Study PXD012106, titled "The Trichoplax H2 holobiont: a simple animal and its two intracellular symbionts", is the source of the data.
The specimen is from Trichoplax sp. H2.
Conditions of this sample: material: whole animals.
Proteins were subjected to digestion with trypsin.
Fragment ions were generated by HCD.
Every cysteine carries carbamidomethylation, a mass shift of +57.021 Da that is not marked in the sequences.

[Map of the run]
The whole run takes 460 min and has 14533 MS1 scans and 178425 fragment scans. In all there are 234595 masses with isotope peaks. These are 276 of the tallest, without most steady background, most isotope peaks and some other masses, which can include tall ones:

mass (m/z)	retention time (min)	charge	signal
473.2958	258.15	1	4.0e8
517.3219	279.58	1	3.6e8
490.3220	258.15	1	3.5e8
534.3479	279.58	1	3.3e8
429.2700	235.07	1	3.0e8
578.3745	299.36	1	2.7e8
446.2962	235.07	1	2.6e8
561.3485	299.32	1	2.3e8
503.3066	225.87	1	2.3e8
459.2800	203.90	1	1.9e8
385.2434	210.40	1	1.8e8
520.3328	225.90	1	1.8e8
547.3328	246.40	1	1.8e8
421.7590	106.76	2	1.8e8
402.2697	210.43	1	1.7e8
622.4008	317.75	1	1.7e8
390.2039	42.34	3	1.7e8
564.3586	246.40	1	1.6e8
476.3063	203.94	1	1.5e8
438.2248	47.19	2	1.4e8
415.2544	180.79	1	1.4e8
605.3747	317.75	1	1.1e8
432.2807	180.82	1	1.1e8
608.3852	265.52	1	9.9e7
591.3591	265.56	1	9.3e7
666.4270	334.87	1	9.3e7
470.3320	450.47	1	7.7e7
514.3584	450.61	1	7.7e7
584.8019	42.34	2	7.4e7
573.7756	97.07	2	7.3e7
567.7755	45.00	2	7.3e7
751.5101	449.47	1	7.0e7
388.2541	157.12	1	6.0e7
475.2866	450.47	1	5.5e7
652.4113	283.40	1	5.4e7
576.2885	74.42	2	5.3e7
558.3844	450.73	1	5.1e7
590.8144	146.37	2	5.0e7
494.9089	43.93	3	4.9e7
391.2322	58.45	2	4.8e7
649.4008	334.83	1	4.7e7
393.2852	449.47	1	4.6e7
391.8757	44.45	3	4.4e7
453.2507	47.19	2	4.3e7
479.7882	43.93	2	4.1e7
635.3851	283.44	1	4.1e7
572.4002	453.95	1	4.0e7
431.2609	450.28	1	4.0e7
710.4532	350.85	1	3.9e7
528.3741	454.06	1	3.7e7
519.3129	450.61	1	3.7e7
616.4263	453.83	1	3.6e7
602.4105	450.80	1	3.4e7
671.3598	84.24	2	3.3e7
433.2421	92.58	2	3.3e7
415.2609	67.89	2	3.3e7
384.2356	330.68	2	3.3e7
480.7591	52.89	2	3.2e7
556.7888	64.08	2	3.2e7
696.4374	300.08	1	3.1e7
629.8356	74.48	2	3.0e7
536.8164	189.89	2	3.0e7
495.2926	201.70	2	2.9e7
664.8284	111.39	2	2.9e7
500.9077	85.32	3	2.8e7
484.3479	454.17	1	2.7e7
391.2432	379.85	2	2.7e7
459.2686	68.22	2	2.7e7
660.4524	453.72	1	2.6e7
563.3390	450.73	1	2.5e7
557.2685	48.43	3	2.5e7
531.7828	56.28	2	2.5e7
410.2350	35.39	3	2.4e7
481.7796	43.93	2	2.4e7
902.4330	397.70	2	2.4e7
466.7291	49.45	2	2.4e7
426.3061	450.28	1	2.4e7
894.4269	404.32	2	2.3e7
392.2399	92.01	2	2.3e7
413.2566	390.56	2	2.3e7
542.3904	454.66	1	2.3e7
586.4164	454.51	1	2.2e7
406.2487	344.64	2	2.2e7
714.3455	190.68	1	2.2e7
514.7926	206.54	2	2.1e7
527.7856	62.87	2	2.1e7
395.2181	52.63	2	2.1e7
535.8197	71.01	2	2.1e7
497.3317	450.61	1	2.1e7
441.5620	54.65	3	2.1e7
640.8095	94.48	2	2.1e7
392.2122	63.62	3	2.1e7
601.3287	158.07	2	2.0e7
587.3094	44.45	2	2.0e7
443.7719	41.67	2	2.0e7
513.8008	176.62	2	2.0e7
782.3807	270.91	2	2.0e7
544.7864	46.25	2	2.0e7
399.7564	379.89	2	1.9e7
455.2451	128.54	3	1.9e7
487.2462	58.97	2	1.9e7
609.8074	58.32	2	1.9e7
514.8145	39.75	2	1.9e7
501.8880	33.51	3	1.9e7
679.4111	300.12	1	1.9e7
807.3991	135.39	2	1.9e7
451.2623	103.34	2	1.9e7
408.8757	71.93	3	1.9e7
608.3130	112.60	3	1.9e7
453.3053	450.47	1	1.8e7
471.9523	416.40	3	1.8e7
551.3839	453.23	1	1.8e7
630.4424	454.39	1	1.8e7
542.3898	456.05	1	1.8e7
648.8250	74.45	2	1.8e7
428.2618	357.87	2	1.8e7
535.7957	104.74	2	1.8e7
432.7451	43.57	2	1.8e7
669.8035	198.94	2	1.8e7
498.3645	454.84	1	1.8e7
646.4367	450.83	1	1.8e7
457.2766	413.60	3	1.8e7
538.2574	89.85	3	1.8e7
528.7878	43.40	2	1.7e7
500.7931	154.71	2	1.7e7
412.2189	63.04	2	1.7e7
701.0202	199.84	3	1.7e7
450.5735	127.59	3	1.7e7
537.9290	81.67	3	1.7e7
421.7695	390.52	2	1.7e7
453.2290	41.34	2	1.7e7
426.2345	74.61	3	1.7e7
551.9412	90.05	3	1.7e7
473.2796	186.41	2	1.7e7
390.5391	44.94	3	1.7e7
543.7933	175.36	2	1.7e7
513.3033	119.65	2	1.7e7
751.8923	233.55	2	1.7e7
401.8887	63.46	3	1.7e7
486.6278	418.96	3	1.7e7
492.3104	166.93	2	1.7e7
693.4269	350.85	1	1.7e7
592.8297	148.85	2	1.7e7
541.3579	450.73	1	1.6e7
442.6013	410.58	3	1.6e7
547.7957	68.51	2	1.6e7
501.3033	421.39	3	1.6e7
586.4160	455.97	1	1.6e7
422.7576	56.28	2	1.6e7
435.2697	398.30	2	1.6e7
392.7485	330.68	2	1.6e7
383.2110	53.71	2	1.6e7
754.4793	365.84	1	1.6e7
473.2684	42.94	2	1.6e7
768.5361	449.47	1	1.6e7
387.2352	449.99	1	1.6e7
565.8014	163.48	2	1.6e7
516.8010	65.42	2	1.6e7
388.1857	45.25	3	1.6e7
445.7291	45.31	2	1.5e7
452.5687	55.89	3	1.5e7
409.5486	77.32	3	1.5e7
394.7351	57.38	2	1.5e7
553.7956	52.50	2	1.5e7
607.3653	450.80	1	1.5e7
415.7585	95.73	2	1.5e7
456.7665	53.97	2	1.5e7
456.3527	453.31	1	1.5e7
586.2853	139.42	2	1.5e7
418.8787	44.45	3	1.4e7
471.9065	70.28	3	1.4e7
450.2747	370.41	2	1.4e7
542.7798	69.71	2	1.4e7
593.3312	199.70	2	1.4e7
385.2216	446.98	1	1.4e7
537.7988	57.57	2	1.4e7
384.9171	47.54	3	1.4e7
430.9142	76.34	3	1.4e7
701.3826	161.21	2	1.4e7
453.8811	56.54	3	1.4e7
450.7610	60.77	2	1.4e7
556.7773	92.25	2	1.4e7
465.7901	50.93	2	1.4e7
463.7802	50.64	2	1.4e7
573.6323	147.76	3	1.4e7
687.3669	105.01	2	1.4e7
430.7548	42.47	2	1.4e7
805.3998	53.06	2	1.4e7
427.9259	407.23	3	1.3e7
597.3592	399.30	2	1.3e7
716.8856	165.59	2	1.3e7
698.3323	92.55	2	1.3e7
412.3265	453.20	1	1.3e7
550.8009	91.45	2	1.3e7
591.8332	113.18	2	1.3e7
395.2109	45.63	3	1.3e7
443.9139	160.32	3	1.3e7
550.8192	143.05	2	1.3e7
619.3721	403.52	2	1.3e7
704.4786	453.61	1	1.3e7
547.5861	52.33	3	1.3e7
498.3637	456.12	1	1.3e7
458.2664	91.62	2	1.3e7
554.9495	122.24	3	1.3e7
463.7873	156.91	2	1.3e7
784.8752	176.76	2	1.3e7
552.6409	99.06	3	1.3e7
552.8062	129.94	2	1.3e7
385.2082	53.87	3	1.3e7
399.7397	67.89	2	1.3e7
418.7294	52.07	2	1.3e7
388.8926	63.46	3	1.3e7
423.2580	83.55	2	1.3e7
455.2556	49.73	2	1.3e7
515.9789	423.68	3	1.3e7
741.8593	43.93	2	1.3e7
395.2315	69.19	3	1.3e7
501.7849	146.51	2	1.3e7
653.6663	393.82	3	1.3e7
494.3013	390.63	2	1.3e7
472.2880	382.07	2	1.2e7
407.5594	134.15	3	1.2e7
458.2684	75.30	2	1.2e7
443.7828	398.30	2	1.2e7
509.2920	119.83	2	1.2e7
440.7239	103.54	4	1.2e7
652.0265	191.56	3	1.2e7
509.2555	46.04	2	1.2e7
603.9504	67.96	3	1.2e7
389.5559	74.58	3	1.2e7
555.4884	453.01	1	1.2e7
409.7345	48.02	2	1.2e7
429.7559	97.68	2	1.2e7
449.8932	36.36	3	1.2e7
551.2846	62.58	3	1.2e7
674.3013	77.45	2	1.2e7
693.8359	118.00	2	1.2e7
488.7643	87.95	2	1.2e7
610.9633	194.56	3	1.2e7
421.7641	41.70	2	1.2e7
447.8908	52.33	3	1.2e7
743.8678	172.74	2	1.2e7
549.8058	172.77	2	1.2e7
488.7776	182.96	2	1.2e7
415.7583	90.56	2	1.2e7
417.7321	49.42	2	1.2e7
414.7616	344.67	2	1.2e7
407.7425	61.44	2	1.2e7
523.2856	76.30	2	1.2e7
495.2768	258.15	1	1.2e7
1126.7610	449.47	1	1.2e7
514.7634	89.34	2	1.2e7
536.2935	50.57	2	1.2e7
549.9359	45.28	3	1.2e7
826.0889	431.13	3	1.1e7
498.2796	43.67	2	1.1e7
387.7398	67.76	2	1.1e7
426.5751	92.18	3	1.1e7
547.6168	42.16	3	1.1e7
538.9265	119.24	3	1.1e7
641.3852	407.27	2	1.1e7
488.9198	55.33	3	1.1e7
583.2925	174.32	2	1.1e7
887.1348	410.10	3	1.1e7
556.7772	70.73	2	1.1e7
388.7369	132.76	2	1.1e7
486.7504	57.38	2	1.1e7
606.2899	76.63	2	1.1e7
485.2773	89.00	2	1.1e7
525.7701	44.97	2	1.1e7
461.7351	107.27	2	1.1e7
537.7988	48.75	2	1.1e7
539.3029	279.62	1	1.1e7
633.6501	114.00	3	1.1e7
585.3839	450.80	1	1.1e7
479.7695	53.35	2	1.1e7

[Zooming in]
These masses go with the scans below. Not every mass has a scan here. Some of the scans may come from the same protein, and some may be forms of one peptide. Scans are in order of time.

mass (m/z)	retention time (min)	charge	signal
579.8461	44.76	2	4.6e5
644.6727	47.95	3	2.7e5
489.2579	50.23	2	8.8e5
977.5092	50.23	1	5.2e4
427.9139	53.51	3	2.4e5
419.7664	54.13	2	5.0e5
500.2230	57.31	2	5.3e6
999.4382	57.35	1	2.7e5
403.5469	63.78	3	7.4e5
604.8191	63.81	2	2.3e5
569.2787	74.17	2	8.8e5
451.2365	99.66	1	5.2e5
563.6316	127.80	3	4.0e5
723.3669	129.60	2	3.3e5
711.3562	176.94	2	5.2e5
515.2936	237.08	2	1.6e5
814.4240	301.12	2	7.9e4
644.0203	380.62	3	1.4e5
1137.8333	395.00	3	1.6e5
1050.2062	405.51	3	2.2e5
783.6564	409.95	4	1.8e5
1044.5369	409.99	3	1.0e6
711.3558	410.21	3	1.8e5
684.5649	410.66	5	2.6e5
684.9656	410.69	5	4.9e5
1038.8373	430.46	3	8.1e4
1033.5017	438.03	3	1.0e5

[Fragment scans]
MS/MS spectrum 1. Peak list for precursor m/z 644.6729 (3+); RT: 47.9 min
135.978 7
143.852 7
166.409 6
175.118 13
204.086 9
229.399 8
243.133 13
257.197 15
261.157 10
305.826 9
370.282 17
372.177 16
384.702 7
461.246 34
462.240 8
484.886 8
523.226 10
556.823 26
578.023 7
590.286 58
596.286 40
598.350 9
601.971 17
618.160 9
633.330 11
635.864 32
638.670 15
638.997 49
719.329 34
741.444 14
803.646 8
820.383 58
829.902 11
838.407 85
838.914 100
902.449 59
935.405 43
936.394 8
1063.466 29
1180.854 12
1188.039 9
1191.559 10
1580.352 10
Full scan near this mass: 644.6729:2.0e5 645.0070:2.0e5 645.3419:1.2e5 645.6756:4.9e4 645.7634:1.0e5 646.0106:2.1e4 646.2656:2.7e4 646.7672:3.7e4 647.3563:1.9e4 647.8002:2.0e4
Peptide: none found

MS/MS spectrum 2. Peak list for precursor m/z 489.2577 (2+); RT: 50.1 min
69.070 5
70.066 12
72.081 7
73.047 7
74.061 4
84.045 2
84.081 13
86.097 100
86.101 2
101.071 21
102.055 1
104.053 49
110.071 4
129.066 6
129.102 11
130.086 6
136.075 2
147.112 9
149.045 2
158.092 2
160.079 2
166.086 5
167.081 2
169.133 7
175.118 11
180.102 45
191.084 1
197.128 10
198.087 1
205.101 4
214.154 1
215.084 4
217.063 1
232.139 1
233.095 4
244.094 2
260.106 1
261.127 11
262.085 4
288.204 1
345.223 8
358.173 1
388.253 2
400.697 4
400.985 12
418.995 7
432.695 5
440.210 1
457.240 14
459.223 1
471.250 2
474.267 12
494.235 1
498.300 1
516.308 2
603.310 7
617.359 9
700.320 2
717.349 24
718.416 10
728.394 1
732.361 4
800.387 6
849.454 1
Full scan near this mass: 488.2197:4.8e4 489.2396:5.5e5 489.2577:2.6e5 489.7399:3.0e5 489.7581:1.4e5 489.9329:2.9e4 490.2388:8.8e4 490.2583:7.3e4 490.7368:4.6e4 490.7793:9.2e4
Peptide: GAMTTQQIK
Confidence: 99%
Marked peaks: 74.061 (imm T) | 84.045 (imm Q-17) | 84.081 (imm K-17) | 86.097 (imm L/I) | 101.071 (a2) | 104.053 (imm M) | 129.066 (b2) | 129.102 (y1-18) | 130.086 (y1-17) | 147.112 (y1) | 205.101 (int MT-28) | 215.084 (int MT-18) | 233.095 (int MT) | 260.106 (b3) | 358.173 (int TQQ) | 388.253 (y3) | 498.300 (y4-18) | 516.308 (y4) | 617.359 (y5) | 700.320 (b7-18) | 718.416 (y6) | 849.454 (y7)

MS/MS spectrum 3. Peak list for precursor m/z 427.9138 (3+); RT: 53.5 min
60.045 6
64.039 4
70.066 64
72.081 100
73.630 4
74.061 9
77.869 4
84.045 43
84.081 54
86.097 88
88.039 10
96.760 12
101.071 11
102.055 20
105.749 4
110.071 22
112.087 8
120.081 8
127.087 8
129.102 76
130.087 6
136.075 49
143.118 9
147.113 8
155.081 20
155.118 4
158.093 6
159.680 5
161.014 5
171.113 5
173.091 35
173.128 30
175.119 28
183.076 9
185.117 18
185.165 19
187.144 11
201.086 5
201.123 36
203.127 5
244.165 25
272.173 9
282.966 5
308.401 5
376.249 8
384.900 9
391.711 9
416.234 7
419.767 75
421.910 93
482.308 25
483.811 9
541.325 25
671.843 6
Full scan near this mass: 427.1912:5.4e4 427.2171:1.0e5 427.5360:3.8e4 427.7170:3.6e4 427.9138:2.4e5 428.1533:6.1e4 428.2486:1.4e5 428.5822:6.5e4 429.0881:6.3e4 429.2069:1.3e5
Peptide: EADKSLRPLPR
Confidence: 99%
Marked peaks: 60.045 (imm S) | 70.066 (imm P) | 84.045 (imm E-18) | 84.081 (imm K-17) | 86.097 (imm L/I) | 88.039 (imm D) | 102.055 (a1) | 112.087 (imm R-17) | 158.093 (y1-17) | 173.091 (a2) | 173.128 (int SL-28) | 175.119 (y1) | 183.076 (b2-18) | 201.086 (b2) | 201.123 (int SL) | 272.173 (y2) | 376.249 (y6^2) | 384.900 (y10^3) | 391.711 (b7-18^2) | 419.767 (y7^2) | 421.910 (precursor-18^3) | 482.308 (y4) | 483.811 (y8^2) | 541.325 (y9^2)

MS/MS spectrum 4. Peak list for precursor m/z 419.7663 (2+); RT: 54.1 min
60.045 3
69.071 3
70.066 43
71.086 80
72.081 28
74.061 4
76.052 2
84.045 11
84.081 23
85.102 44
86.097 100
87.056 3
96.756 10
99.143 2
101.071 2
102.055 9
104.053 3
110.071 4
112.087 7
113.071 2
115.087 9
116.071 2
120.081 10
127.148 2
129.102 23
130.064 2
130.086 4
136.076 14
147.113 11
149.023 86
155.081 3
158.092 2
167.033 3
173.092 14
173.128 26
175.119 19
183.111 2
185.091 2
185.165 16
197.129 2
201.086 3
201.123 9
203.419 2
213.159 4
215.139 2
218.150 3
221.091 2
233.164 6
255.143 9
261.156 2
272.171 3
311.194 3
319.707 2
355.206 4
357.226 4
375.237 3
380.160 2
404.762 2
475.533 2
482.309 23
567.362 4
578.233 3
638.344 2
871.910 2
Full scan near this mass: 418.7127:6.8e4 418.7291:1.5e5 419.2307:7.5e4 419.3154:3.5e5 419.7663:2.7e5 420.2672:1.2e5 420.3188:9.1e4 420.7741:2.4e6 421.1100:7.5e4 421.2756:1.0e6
Compared with scan 3, the neutral mass is about 443.20 Da lighter. Recurring here: scan 3's y1, y2 and y4.
Peptide: SLRPLPR
Confidence: 75%
Marked peaks: 60.045 (a1) | 70.066 (imm P) | 86.097 (imm L/I) | 112.087 (imm R-17) | 158.092 (y1-17) | 173.128 (a2) | 175.119 (y1) | 183.111 (b2-18) | 201.123 (b2) | 255.143 (y2-17) | 272.171 (y2) | 311.194 (y5-17^2) | 319.707 (y5^2) | 357.226 (b3) | 482.309 (y4) | 567.362 (b5)

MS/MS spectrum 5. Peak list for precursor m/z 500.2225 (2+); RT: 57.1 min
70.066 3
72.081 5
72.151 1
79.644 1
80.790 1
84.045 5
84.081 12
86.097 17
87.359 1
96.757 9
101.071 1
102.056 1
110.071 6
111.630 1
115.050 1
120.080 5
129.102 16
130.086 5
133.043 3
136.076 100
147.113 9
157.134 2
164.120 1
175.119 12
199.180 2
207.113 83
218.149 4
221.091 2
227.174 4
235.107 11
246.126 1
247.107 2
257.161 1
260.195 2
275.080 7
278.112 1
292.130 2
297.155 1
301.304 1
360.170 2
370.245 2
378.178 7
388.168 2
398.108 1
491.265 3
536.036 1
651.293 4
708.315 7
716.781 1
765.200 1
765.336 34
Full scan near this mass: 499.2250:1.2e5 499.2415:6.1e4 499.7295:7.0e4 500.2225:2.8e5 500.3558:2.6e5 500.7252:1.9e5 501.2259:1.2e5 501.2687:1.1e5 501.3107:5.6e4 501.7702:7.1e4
Peptide: AYGGCLCAK
Confidence: 99%
Marked peaks: 84.081 (imm K-17) | 86.097 (imm L/I) | 115.050 (int GG) | 129.102 (y1-18) | 130.086 (y1-17) | 133.043 (imm C(cam)) | 136.076 (imm Y) | 147.113 (y1) | 207.113 (a2) | 218.149 (y2) | 221.091 (int YG) | 235.107 (b2) | 275.080 (int GGC) | 278.112 (int YGG) | 292.130 (b3) | 360.170 (y3-18) | 378.178 (y3) | 491.265 (y4) | 651.293 (y5) | 708.315 (y6) | 765.336 (y7)

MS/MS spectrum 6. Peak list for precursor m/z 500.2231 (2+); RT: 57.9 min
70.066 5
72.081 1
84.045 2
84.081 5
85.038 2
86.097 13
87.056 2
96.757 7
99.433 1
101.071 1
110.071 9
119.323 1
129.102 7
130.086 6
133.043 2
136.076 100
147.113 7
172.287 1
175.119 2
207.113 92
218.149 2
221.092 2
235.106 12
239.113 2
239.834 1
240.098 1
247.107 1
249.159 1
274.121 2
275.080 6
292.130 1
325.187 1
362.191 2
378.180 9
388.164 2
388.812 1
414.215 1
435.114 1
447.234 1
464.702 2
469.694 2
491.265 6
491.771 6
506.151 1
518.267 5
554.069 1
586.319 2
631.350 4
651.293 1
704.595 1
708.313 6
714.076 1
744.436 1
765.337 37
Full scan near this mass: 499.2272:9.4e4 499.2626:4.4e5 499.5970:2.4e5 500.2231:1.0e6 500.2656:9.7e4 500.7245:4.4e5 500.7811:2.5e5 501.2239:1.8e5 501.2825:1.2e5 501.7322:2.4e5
Same precursor as scan 5. Shared peaks include that scan's b3, y1, y2, y3, y4, y5, y6 and y7.
Peptide: AYGGCLCAK
Confidence: 99%
Marked peaks: 84.081 (imm K-17) | 86.097 (imm L/I) | 129.102 (y1-18) | 130.086 (y1-17) | 133.043 (imm C(cam)) | 136.076 (imm Y) | 147.113 (y1) | 207.113 (a2) | 218.149 (y2) | 221.092 (int YG) | 235.106 (b2) | 274.121 (b3-18) | 275.080 (int GGC) | 292.130 (b3) | 378.180 (y3) | 388.164 (int GGCL) | 464.702 (y8^2) | 491.265 (y4) | 651.293 (y5) | 708.313 (y6) | 765.337 (y7)

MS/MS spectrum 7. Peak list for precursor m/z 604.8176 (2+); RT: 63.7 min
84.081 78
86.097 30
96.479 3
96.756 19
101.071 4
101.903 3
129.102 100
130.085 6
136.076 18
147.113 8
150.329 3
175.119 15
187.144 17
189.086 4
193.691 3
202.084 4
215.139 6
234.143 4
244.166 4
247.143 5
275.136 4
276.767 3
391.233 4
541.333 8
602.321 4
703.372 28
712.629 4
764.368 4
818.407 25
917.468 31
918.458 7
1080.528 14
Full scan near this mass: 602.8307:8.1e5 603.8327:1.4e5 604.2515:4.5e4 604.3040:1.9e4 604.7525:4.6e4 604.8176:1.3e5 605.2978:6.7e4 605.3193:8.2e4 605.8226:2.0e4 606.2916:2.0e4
Peptide: KYVDTGAGLER
Confidence: 99%
Marked peaks: 84.081 (imm K-17) | 86.097 (imm L/I) | 136.076 (imm Y) | 175.119 (y1) | 275.136 (b2-17) | 391.233 (b3) | 602.321 (y6) | 703.372 (y7) | 818.407 (y8) | 917.468 (y9) | 1080.528 (y10)

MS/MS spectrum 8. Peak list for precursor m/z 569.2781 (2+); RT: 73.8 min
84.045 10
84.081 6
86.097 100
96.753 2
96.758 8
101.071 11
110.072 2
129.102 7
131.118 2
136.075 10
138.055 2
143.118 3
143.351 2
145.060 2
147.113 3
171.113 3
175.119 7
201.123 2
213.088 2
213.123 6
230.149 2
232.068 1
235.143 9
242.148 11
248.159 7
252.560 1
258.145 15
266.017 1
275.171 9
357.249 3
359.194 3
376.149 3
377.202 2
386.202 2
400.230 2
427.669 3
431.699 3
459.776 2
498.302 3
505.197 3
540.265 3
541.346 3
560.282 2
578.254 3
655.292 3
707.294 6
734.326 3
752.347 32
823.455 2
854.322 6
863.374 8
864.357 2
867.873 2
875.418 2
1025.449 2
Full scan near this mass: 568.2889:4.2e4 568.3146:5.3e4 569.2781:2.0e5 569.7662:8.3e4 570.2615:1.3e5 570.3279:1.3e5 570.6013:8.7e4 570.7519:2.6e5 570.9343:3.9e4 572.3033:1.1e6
Peptide: SGLQPDYETK
Confidence: 90%
Marked peaks: 84.045 (imm E-18) | 84.081 (imm K-17) | 86.097 (imm L/I) | 101.071 (imm Q) | 129.102 (y1-18) | 136.075 (imm Y) | 143.118 (int GL-28) | 145.060 (b2) | 147.113 (y1) | 171.113 (int GL) | 213.088 (int PD) | 230.149 (a3) | 242.148 (int LQ) | 248.159 (y2) | 258.145 (b3) | 359.194 (y3-18) | 376.149 (int PDY) | 377.202 (y3) | 386.202 (b4) | 431.699 (y7-18^2) | 540.265 (y4) | 655.292 (y5) | 734.326 (y6-18) | 752.347 (y6) | 863.374 (y7-17)

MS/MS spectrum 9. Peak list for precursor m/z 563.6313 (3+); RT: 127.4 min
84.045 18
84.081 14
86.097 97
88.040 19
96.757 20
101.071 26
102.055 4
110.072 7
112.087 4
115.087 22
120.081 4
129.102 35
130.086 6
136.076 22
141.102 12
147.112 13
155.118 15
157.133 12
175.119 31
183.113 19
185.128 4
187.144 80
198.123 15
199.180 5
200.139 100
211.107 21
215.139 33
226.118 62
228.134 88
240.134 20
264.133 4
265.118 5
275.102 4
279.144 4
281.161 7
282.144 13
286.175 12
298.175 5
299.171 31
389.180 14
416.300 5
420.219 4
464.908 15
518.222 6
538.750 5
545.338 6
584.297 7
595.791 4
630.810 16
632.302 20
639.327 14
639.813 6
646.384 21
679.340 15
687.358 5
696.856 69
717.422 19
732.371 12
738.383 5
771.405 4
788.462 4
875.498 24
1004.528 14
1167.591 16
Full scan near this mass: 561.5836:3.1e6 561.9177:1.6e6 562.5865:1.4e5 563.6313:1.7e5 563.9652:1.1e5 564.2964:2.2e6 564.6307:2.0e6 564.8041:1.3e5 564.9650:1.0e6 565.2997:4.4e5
Peptide: TLTIAISDGGKPDSTGR
Confidence: 90%
Marked peaks: 84.081 (imm K-17) | 86.097 (imm L/I) | 88.040 (imm D) | 112.087 (imm R-17) | 175.119 (y1) | 187.144 (a2) | 215.139 (b2) | 286.175 (int TIA) | 298.175 (b3-18) | 420.219 (y4) | 518.222 (y5-17) | 538.750 (y11^2) | 630.810 (y13^2) | 632.302 (y6) | 687.358 (y14^2)
Another precursor seems to contribute: NLAPQYESAATELKR/3 at m/z 564.30, with 228.134 (b2) | 299.171 (b3) | 416.300 (y3) | 545.338 (y4) | 646.384 (y5) | 717.422 (y6) | 788.462 (y7) | 875.498 (y8)

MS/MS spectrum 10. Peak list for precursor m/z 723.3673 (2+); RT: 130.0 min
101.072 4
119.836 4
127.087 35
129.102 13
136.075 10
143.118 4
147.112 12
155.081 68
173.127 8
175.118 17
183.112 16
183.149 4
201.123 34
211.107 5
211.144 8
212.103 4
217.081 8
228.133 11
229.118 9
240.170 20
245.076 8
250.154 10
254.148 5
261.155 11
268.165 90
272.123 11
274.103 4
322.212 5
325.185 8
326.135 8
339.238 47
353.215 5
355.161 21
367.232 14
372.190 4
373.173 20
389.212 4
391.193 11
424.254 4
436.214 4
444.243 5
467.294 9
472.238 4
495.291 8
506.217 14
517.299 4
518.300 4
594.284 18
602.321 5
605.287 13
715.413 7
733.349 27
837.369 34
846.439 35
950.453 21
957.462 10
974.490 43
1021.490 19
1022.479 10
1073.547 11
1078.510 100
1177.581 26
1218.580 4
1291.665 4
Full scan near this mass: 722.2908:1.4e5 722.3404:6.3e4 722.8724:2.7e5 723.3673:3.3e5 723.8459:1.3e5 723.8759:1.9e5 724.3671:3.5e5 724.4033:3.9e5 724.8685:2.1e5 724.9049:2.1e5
Peptide: VGDTVQLQVDSER
Confidence: 99%
Marked peaks: 101.072 (imm Q) | 129.102 (a2) | 175.118 (y1) | 272.123 (b3) | 274.103 (int GDT) | 355.161 (b4-18) | 373.173 (b4) | 391.193 (y3) | 444.243 (a5) | 472.238 (b5) | 506.217 (y4) | 605.287 (y5) | 733.349 (y6) | 846.439 (y7) | 957.462 (y8-17) | 974.490 (y8) | 1073.547 (y9)
Another precursor seems to contribute: GPLVGAIDQGTSSSR/2 at m/z 722.87, with 155.081 (b2) | 268.165 (b3) | 367.232 (b4) | 424.254 (b5) | 436.214 (y4) | 495.291 (b6) | 594.284 (y6) | 837.369 (y8) | 950.453 (y9) | 1021.490 (y10) | 1078.510 (y11) | 1177.581 (y12)

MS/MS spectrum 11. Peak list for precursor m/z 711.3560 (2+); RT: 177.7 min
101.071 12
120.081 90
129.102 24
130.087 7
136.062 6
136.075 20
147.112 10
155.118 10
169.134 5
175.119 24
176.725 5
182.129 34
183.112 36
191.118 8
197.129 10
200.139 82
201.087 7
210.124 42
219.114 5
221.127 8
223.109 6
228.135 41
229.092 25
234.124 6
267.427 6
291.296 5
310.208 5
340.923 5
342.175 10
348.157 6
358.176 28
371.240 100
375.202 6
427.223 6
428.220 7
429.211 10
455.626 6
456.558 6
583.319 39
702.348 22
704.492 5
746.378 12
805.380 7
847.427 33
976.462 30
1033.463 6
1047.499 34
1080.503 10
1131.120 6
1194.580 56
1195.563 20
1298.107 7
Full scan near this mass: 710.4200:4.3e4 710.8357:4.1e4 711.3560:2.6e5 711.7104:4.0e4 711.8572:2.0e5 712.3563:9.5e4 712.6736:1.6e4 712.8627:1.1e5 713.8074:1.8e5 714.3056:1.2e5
Peptide: QVFAETYPDPVR
Confidence: 99%
Marked peaks: 101.071 (a1) | 120.081 (imm F) | 136.075 (imm Y) | 169.134 (int PV-28) | 175.119 (y1) | 191.118 (int FA-28) | 197.129 (int PV) | 200.139 (a2) | 201.087 (int AE) | 210.124 (b2-18) | 219.114 (int FA) | 228.135 (b2) | 348.157 (int FAE) | 358.176 (b3-17) | 371.240 (y3) | 375.202 (b3) | 429.211 (b4-17) | 583.319 (y5) | 702.348 (precursor-18^2) | 746.378 (y6) | 847.427 (y7) | 976.462 (y8) | 1033.463 (b9-18) | 1047.499 (y9) | 1194.580 (y10)

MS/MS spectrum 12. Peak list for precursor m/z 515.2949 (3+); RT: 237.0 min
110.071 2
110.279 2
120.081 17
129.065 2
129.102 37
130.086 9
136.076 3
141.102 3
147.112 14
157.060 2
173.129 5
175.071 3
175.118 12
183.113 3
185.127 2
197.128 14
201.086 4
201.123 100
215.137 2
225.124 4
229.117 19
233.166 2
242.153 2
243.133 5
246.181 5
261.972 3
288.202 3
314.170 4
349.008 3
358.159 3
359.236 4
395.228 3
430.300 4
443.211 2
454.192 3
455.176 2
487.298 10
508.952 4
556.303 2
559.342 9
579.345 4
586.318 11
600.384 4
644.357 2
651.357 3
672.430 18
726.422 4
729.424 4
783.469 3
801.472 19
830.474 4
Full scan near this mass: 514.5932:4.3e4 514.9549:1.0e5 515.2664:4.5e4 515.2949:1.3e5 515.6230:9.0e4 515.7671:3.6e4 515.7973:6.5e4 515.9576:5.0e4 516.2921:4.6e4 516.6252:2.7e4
Peptide: not identified

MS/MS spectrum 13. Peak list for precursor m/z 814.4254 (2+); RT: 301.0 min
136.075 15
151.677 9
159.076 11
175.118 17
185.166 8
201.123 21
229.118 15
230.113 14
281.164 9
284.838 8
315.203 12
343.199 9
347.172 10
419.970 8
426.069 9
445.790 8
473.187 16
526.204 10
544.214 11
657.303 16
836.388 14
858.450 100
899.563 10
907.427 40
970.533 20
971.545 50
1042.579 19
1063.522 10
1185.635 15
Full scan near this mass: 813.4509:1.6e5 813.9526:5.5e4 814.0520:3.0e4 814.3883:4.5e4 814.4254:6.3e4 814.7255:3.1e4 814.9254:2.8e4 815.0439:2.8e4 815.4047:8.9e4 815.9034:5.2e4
Peptide: DLEDLAIPLTDTSPK
Confidence: 90%
Marked peaks: 201.123 (a2) | 229.118 (b2) | 473.187 (b4) | 657.303 (b6) | 858.450 (y8) | 971.545 (y9) | 1042.579 (y10)

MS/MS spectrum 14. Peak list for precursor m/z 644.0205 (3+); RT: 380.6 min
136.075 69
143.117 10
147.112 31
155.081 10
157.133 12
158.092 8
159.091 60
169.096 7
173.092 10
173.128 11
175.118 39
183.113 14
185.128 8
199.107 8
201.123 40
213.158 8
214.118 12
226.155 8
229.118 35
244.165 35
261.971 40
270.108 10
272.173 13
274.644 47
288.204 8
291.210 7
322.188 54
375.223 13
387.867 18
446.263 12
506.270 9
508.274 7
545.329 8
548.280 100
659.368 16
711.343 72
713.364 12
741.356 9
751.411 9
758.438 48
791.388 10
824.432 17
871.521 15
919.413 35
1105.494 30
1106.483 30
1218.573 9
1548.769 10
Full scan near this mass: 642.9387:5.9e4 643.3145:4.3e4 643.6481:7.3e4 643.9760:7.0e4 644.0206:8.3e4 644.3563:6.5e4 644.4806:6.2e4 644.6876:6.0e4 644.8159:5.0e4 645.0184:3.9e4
Peptide: LDAKPGMFAQLVNVAVEK
Confidence: 99%
Marked peaks: 147.112 (y1) | 201.123 (a2) | 229.118 (b2) | 375.223 (y3) | 446.263 (y4) | 508.274 (b5-17) | 545.329 (y5) | 659.368 (y6) | 713.364 (b7) | 758.438 (y7) | 871.521 (y8)
Another precursor seems to contribute: VEREFEEWIYPEFR/3 at m/z 643.65, with 175.118 (y1) | 322.188 (y2) | 548.280 (y4) | 711.343 (y5) | 824.432 (y6) | 919.413 (b7) | 1105.494 (b8) | 1218.573 (b9)

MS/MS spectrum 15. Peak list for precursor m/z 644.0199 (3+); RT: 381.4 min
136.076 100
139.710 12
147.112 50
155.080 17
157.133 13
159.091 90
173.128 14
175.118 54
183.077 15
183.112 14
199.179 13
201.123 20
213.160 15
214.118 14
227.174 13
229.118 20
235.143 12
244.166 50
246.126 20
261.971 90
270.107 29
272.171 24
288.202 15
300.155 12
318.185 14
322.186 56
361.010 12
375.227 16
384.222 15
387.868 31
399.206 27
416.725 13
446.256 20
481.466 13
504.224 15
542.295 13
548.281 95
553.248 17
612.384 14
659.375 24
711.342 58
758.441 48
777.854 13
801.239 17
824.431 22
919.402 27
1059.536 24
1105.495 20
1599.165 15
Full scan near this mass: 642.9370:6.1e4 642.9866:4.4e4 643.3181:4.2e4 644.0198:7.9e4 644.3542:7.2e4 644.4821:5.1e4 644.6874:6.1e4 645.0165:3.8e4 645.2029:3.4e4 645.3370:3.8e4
Same precursor as scan 14. Shared peaks include that scan's b2, y1, y3, y4, y6 and y7.
Peptide: LDAKPGMFAQLVNVAVEK
Confidence: 90%
Marked peaks: 147.112 (y1) | 201.123 (a2) | 229.118 (b2) | 300.155 (b3) | 375.227 (y3) | 446.256 (y4) | 659.375 (y6) | 758.441 (y7) | 1059.536 (b10)

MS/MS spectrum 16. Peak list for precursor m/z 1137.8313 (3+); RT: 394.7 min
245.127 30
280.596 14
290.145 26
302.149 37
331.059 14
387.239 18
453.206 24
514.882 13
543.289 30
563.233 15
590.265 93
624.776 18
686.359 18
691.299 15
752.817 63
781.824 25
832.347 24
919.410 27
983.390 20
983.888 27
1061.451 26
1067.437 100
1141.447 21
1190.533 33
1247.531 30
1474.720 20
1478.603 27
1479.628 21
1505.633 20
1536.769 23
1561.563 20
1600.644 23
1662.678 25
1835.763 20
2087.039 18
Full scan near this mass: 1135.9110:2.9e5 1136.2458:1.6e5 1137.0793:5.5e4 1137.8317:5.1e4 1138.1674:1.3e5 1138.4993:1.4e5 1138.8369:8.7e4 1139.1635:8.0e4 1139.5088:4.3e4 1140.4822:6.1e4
Peptide: VLPFGLQDNFWEMGDTGPCGPCTEIHYDR
Confidence: 90%
Marked peaks: 290.145 (y2) | 302.149 (int PFG) | 453.206 (y3) | 543.289 (int PFGLQ) | 590.265 (y4) | 752.817 (y12^2) | 983.390 (y17^2) | 983.888 (y17^2 M+1) | 1190.533 (y9) | 1247.531 (y10) | 1662.678 (y14)

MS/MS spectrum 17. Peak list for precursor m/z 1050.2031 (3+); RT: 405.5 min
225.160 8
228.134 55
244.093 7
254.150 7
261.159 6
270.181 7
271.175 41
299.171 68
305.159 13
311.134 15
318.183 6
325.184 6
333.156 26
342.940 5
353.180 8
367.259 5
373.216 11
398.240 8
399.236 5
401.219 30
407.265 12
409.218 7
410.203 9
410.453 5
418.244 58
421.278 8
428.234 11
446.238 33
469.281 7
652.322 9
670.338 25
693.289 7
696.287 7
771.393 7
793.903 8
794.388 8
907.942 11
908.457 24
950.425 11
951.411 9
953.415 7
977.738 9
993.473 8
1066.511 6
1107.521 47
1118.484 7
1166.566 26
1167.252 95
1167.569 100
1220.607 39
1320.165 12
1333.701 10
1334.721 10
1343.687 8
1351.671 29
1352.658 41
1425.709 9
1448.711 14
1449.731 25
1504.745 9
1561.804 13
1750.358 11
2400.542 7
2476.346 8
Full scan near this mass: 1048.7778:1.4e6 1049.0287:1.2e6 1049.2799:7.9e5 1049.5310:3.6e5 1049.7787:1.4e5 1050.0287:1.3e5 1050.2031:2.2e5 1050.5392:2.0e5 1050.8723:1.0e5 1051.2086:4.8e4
Peptide: LGGAFPEVTKDPQM[Oxidation]VIDIINEEEAQFLK as its M+1 isotope
Confidence: 90%
Marked peaks: 228.134 (b3) | 271.175 (a4) | 299.171 (b4) | 333.156 (int GGAF) | 407.265 (y3) | 418.244 (a5) | 428.234 (b5-18) | 446.238 (b5) | 670.338 (int PEVTKD) | 771.393 (b8) | 793.903 (b15^2) | 907.942 (b17^2) | 993.473 (y8) | 1107.521 (y9) | 1220.607 (y10) | 1333.701 (y11) | 1351.671 (y23^2) | 1448.711 (y12) | 1561.804 (y13)

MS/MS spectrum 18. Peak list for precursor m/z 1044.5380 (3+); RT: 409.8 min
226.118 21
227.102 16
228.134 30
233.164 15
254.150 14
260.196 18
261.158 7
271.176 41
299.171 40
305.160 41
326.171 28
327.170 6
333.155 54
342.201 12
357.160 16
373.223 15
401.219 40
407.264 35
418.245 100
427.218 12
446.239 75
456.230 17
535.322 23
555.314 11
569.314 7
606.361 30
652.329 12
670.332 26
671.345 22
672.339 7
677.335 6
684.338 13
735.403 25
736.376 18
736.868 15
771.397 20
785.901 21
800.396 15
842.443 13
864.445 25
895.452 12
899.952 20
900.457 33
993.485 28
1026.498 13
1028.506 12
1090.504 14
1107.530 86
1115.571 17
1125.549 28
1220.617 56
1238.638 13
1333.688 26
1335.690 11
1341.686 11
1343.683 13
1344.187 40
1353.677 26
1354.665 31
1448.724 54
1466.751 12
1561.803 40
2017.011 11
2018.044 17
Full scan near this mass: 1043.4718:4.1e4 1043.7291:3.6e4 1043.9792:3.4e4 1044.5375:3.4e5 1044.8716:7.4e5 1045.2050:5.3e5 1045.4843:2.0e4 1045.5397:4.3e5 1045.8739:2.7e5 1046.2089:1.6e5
Peptide: LGGAFPEVTKDPQMVIDIINEEEAQFLK
Confidence: 99%
Marked peaks: 226.118 (int PQ) | 227.102 (int PE) | 228.134 (b3) | 233.164 (int FL-28) | 260.196 (y2) | 261.158 (int FL) | 271.176 (a4) | 299.171 (b4) | 326.171 (int PEV) | 333.155 (int GGAF) | 342.201 (int IDI) | 357.160 (int PQM) | 407.264 (y3) | 418.245 (a5) | 427.218 (int PEVT) | 446.239 (b5) | 456.230 (int PQMV) | 535.322 (y4) | 555.314 (int PEVTK) | 569.314 (int PQMVI) | 606.361 (y5) | 672.339 (b7) | 684.338 (int PQMVID) | 735.403 (y6) | 771.397 (b8) | 785.901 (b15^2) | 842.443 (b16^2) | 864.445 (y7) | 899.952 (b17^2) | 900.457 (b17^2 M+1) | 993.485 (y8) | 1090.504 (y9-17) | 1107.530 (y9) | 1115.571 (b11) | 1220.617 (y10) | 1333.688 (y11) | 1343.683 (y23^2) | 1344.187 (y23^2 M+1) | 1354.665 (b25-17^2) | 1448.724 (y12) | 1561.803 (y13) | 2017.011 (y17)

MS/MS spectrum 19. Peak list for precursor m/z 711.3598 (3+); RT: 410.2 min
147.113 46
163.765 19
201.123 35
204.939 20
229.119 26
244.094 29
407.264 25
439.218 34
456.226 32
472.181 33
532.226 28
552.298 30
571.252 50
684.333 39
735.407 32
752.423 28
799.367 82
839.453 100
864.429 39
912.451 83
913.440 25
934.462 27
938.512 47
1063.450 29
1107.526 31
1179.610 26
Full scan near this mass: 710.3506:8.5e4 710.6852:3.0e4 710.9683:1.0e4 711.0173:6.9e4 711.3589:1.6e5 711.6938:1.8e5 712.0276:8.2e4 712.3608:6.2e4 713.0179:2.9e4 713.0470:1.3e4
Against scan 18, the neutral mass is about 999.53 Da lighter. Recurring here: scan 18's y3, y6, y7 and y9.
Peptide: DPQMVIDIINEEEAQFLK
Confidence: 99%
Marked peaks: 147.113 (y1) | 201.123 (int ID-28) | 229.119 (int ID) | 244.094 (int NE) | 407.264 (y3) | 456.226 (int PQMV) | 472.181 (b4) | 571.252 (b5) | 684.333 (b6) | 735.407 (y6) | 799.367 (b7) | 864.429 (y7) | 912.451 (b8) | 1107.526 (y9)

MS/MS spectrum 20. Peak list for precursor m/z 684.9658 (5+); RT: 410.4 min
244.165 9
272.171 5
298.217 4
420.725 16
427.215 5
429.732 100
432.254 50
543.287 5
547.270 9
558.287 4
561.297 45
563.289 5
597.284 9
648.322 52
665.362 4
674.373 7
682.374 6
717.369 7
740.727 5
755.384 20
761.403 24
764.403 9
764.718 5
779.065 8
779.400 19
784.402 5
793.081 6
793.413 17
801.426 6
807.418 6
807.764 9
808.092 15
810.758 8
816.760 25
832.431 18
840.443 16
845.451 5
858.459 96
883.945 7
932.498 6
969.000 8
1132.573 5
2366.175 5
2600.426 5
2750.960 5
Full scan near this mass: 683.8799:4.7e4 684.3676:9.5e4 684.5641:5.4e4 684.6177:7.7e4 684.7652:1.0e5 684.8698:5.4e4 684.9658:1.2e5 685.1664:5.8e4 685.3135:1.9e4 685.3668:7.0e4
Peptide: GKDTGVDDTVALGIHAIKDLEDLAIPLTDTSPK as its M+2 isotope
Confidence: 90%
Marked peaks: 244.165 (y2) | 420.725 (y8-18^2) | 427.215 (int PLTD) | 429.732 (y8^2) | 547.270 (y5) | 558.287 (b6) | 648.322 (y6) | 755.384 (b22^3) | 761.403 (y7) | 793.081 (b23^3) | 793.413 (b23^3 M+1) | 816.760 (b24^3) | 832.431 (b17^2) | 840.443 (y8-18) | 858.459 (y8) | 1132.573 (b22^2)

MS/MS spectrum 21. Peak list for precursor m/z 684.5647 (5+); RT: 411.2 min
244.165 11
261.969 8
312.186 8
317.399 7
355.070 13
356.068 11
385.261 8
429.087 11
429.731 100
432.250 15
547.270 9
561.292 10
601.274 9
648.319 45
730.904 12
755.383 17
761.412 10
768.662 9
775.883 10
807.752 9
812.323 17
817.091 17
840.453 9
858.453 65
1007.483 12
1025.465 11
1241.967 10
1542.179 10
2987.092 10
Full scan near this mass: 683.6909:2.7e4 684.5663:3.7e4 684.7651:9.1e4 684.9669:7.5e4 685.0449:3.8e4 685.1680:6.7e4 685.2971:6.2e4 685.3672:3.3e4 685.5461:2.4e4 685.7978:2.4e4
Peptide: GKDTGVDDTVALGIHAIKDLEDLAIPLTDTSPK
Confidence: 90%
Marked peaks: 244.165 (y2) | 429.731 (y8^2) | 547.270 (y5) | 648.319 (y6) | 755.383 (b22^3) | 858.453 (y8)

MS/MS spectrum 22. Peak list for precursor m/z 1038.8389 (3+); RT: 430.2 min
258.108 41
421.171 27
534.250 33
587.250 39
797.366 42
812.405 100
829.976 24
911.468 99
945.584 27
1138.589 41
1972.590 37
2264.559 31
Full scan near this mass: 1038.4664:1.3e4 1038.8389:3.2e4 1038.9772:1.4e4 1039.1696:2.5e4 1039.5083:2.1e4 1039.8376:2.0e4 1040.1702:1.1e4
Peptide: DAAYLVNM[Oxidation]DDPEVLEVWNLVFTQFNR
Confidence: 60%
Marked peaks: 258.108 (b3) | 421.171 (b4) | 534.250 (b5) | 812.405 (y6) | 911.468 (y7) | 1138.589 (y9)

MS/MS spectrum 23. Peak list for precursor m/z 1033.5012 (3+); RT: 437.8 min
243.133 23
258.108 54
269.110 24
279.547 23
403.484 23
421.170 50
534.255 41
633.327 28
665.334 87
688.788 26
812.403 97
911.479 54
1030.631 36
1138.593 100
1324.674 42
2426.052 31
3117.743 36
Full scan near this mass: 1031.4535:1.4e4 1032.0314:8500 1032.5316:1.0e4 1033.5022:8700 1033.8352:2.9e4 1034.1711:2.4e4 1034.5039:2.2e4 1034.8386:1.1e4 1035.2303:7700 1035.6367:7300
Peptide: DAAYLVNMDDPEVLEVWNLVFTQFNR
Confidence: 90%
Marked peaks: 243.133 (int LE) | 258.108 (b3) | 421.170 (b4) | 534.255 (b5) | 633.327 (b6) | 665.334 (y5) | 812.403 (y6) | 911.479 (y7) | 1138.593 (y9) | 1324.674 (y10)

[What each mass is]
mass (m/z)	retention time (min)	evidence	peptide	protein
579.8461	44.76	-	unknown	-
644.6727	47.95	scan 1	unknown	-
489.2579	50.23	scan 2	GAMTTQQIK	Alanine--tRNA ligase (B3RVT0)
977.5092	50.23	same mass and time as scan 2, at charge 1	GAMTTQQIK	Alanine--tRNA ligase (B3RVT0)
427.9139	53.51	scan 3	EADKSLRPLPR	Alanine--tRNA ligase (B3RVT0)
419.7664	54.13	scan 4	SLRPLPR (uncertain)	Alanine--tRNA ligase (B3RVT0), if the peptide is right
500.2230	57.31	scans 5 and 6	AYGGCLCAK	Large ribosomal subunit protein eL34 (B3RVR1)
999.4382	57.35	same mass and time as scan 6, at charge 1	AYGGCLCAK	Large ribosomal subunit protein eL34 (B3RVR1)
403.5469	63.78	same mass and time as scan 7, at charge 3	KYVDTGAGLER	Alanine--tRNA ligase (B3RVT0)
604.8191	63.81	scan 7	KYVDTGAGLER	Alanine--tRNA ligase (B3RVT0)
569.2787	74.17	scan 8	SGLQPDYETK	Alanine--tRNA ligase (B3RVT0)
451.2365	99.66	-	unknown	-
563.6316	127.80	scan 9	TLTIAISDGGKPDSTGR	Alanine--tRNA ligase (B3RVT0)
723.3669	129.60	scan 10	VGDTVQLQVDSER	Alanine--tRNA ligase (B3RVT0)
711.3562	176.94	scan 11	QVFAETYPDPVR	Alanine--tRNA ligase (B3RVT0)
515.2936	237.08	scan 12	unknown	-
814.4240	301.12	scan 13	DLEDLAIPLTDTSPK	Alanine--tRNA ligase (B3RVT0)
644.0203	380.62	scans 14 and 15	LDAKPGMFAQLVNVAVEK	Alanine--tRNA ligase (B3RVT0)
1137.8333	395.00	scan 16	VLPFGLQDNFWEMGDTGPCGPCTEIHYDR	Alanine--tRNA ligase (B3RVT0)
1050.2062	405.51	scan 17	LGGAFPEVTKDPQM[Oxidation]VIDIINEEEAQFLK as its M+1 isotope	Alanine--tRNA ligase (B3RVT0)
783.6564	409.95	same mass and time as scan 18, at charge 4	LGGAFPEVTKDPQMVIDIINEEEAQFLK	Alanine--tRNA ligase (B3RVT0)
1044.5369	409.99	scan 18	LGGAFPEVTKDPQMVIDIINEEEAQFLK	Alanine--tRNA ligase (B3RVT0)
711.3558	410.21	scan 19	DPQMVIDIINEEEAQFLK	Alanine--tRNA ligase (B3RVT0)
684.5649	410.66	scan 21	GKDTGVDDTVALGIHAIKDLEDLAIPLTDTSPK	Alanine--tRNA ligase (B3RVT0)
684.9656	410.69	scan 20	GKDTGVDDTVALGIHAIKDLEDLAIPLTDTSPK as its M+2 isotope	Alanine--tRNA ligase (B3RVT0)
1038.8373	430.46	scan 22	DAAYLVNM[Oxidation]DDPEVLEVWNLVFTQFNR (uncertain)	Alanine--tRNA ligase (B3RVT0), if the peptide is right
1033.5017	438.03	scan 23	DAAYLVNMDDPEVLEVWNLVFTQFNR	Alanine--tRNA ligase (B3RVT0)

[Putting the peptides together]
- Scans 2, 3, 7, 8, 9, 10, 11, 13, 14, 15, 16, 17, 18, 19, 20, 21 and 23: 14 peptides of Alanine--tRNA ligase (TRIADDRAFT_23916, B3RVT0, Trichoplax adhaerens). These scans cover residues 145-154, 167-195, 200-247, 305-321, 340-385, 454-486, 582-594, 639-647 and 681-692 of its 959 residues. Scans 4 and 22 may belong here too.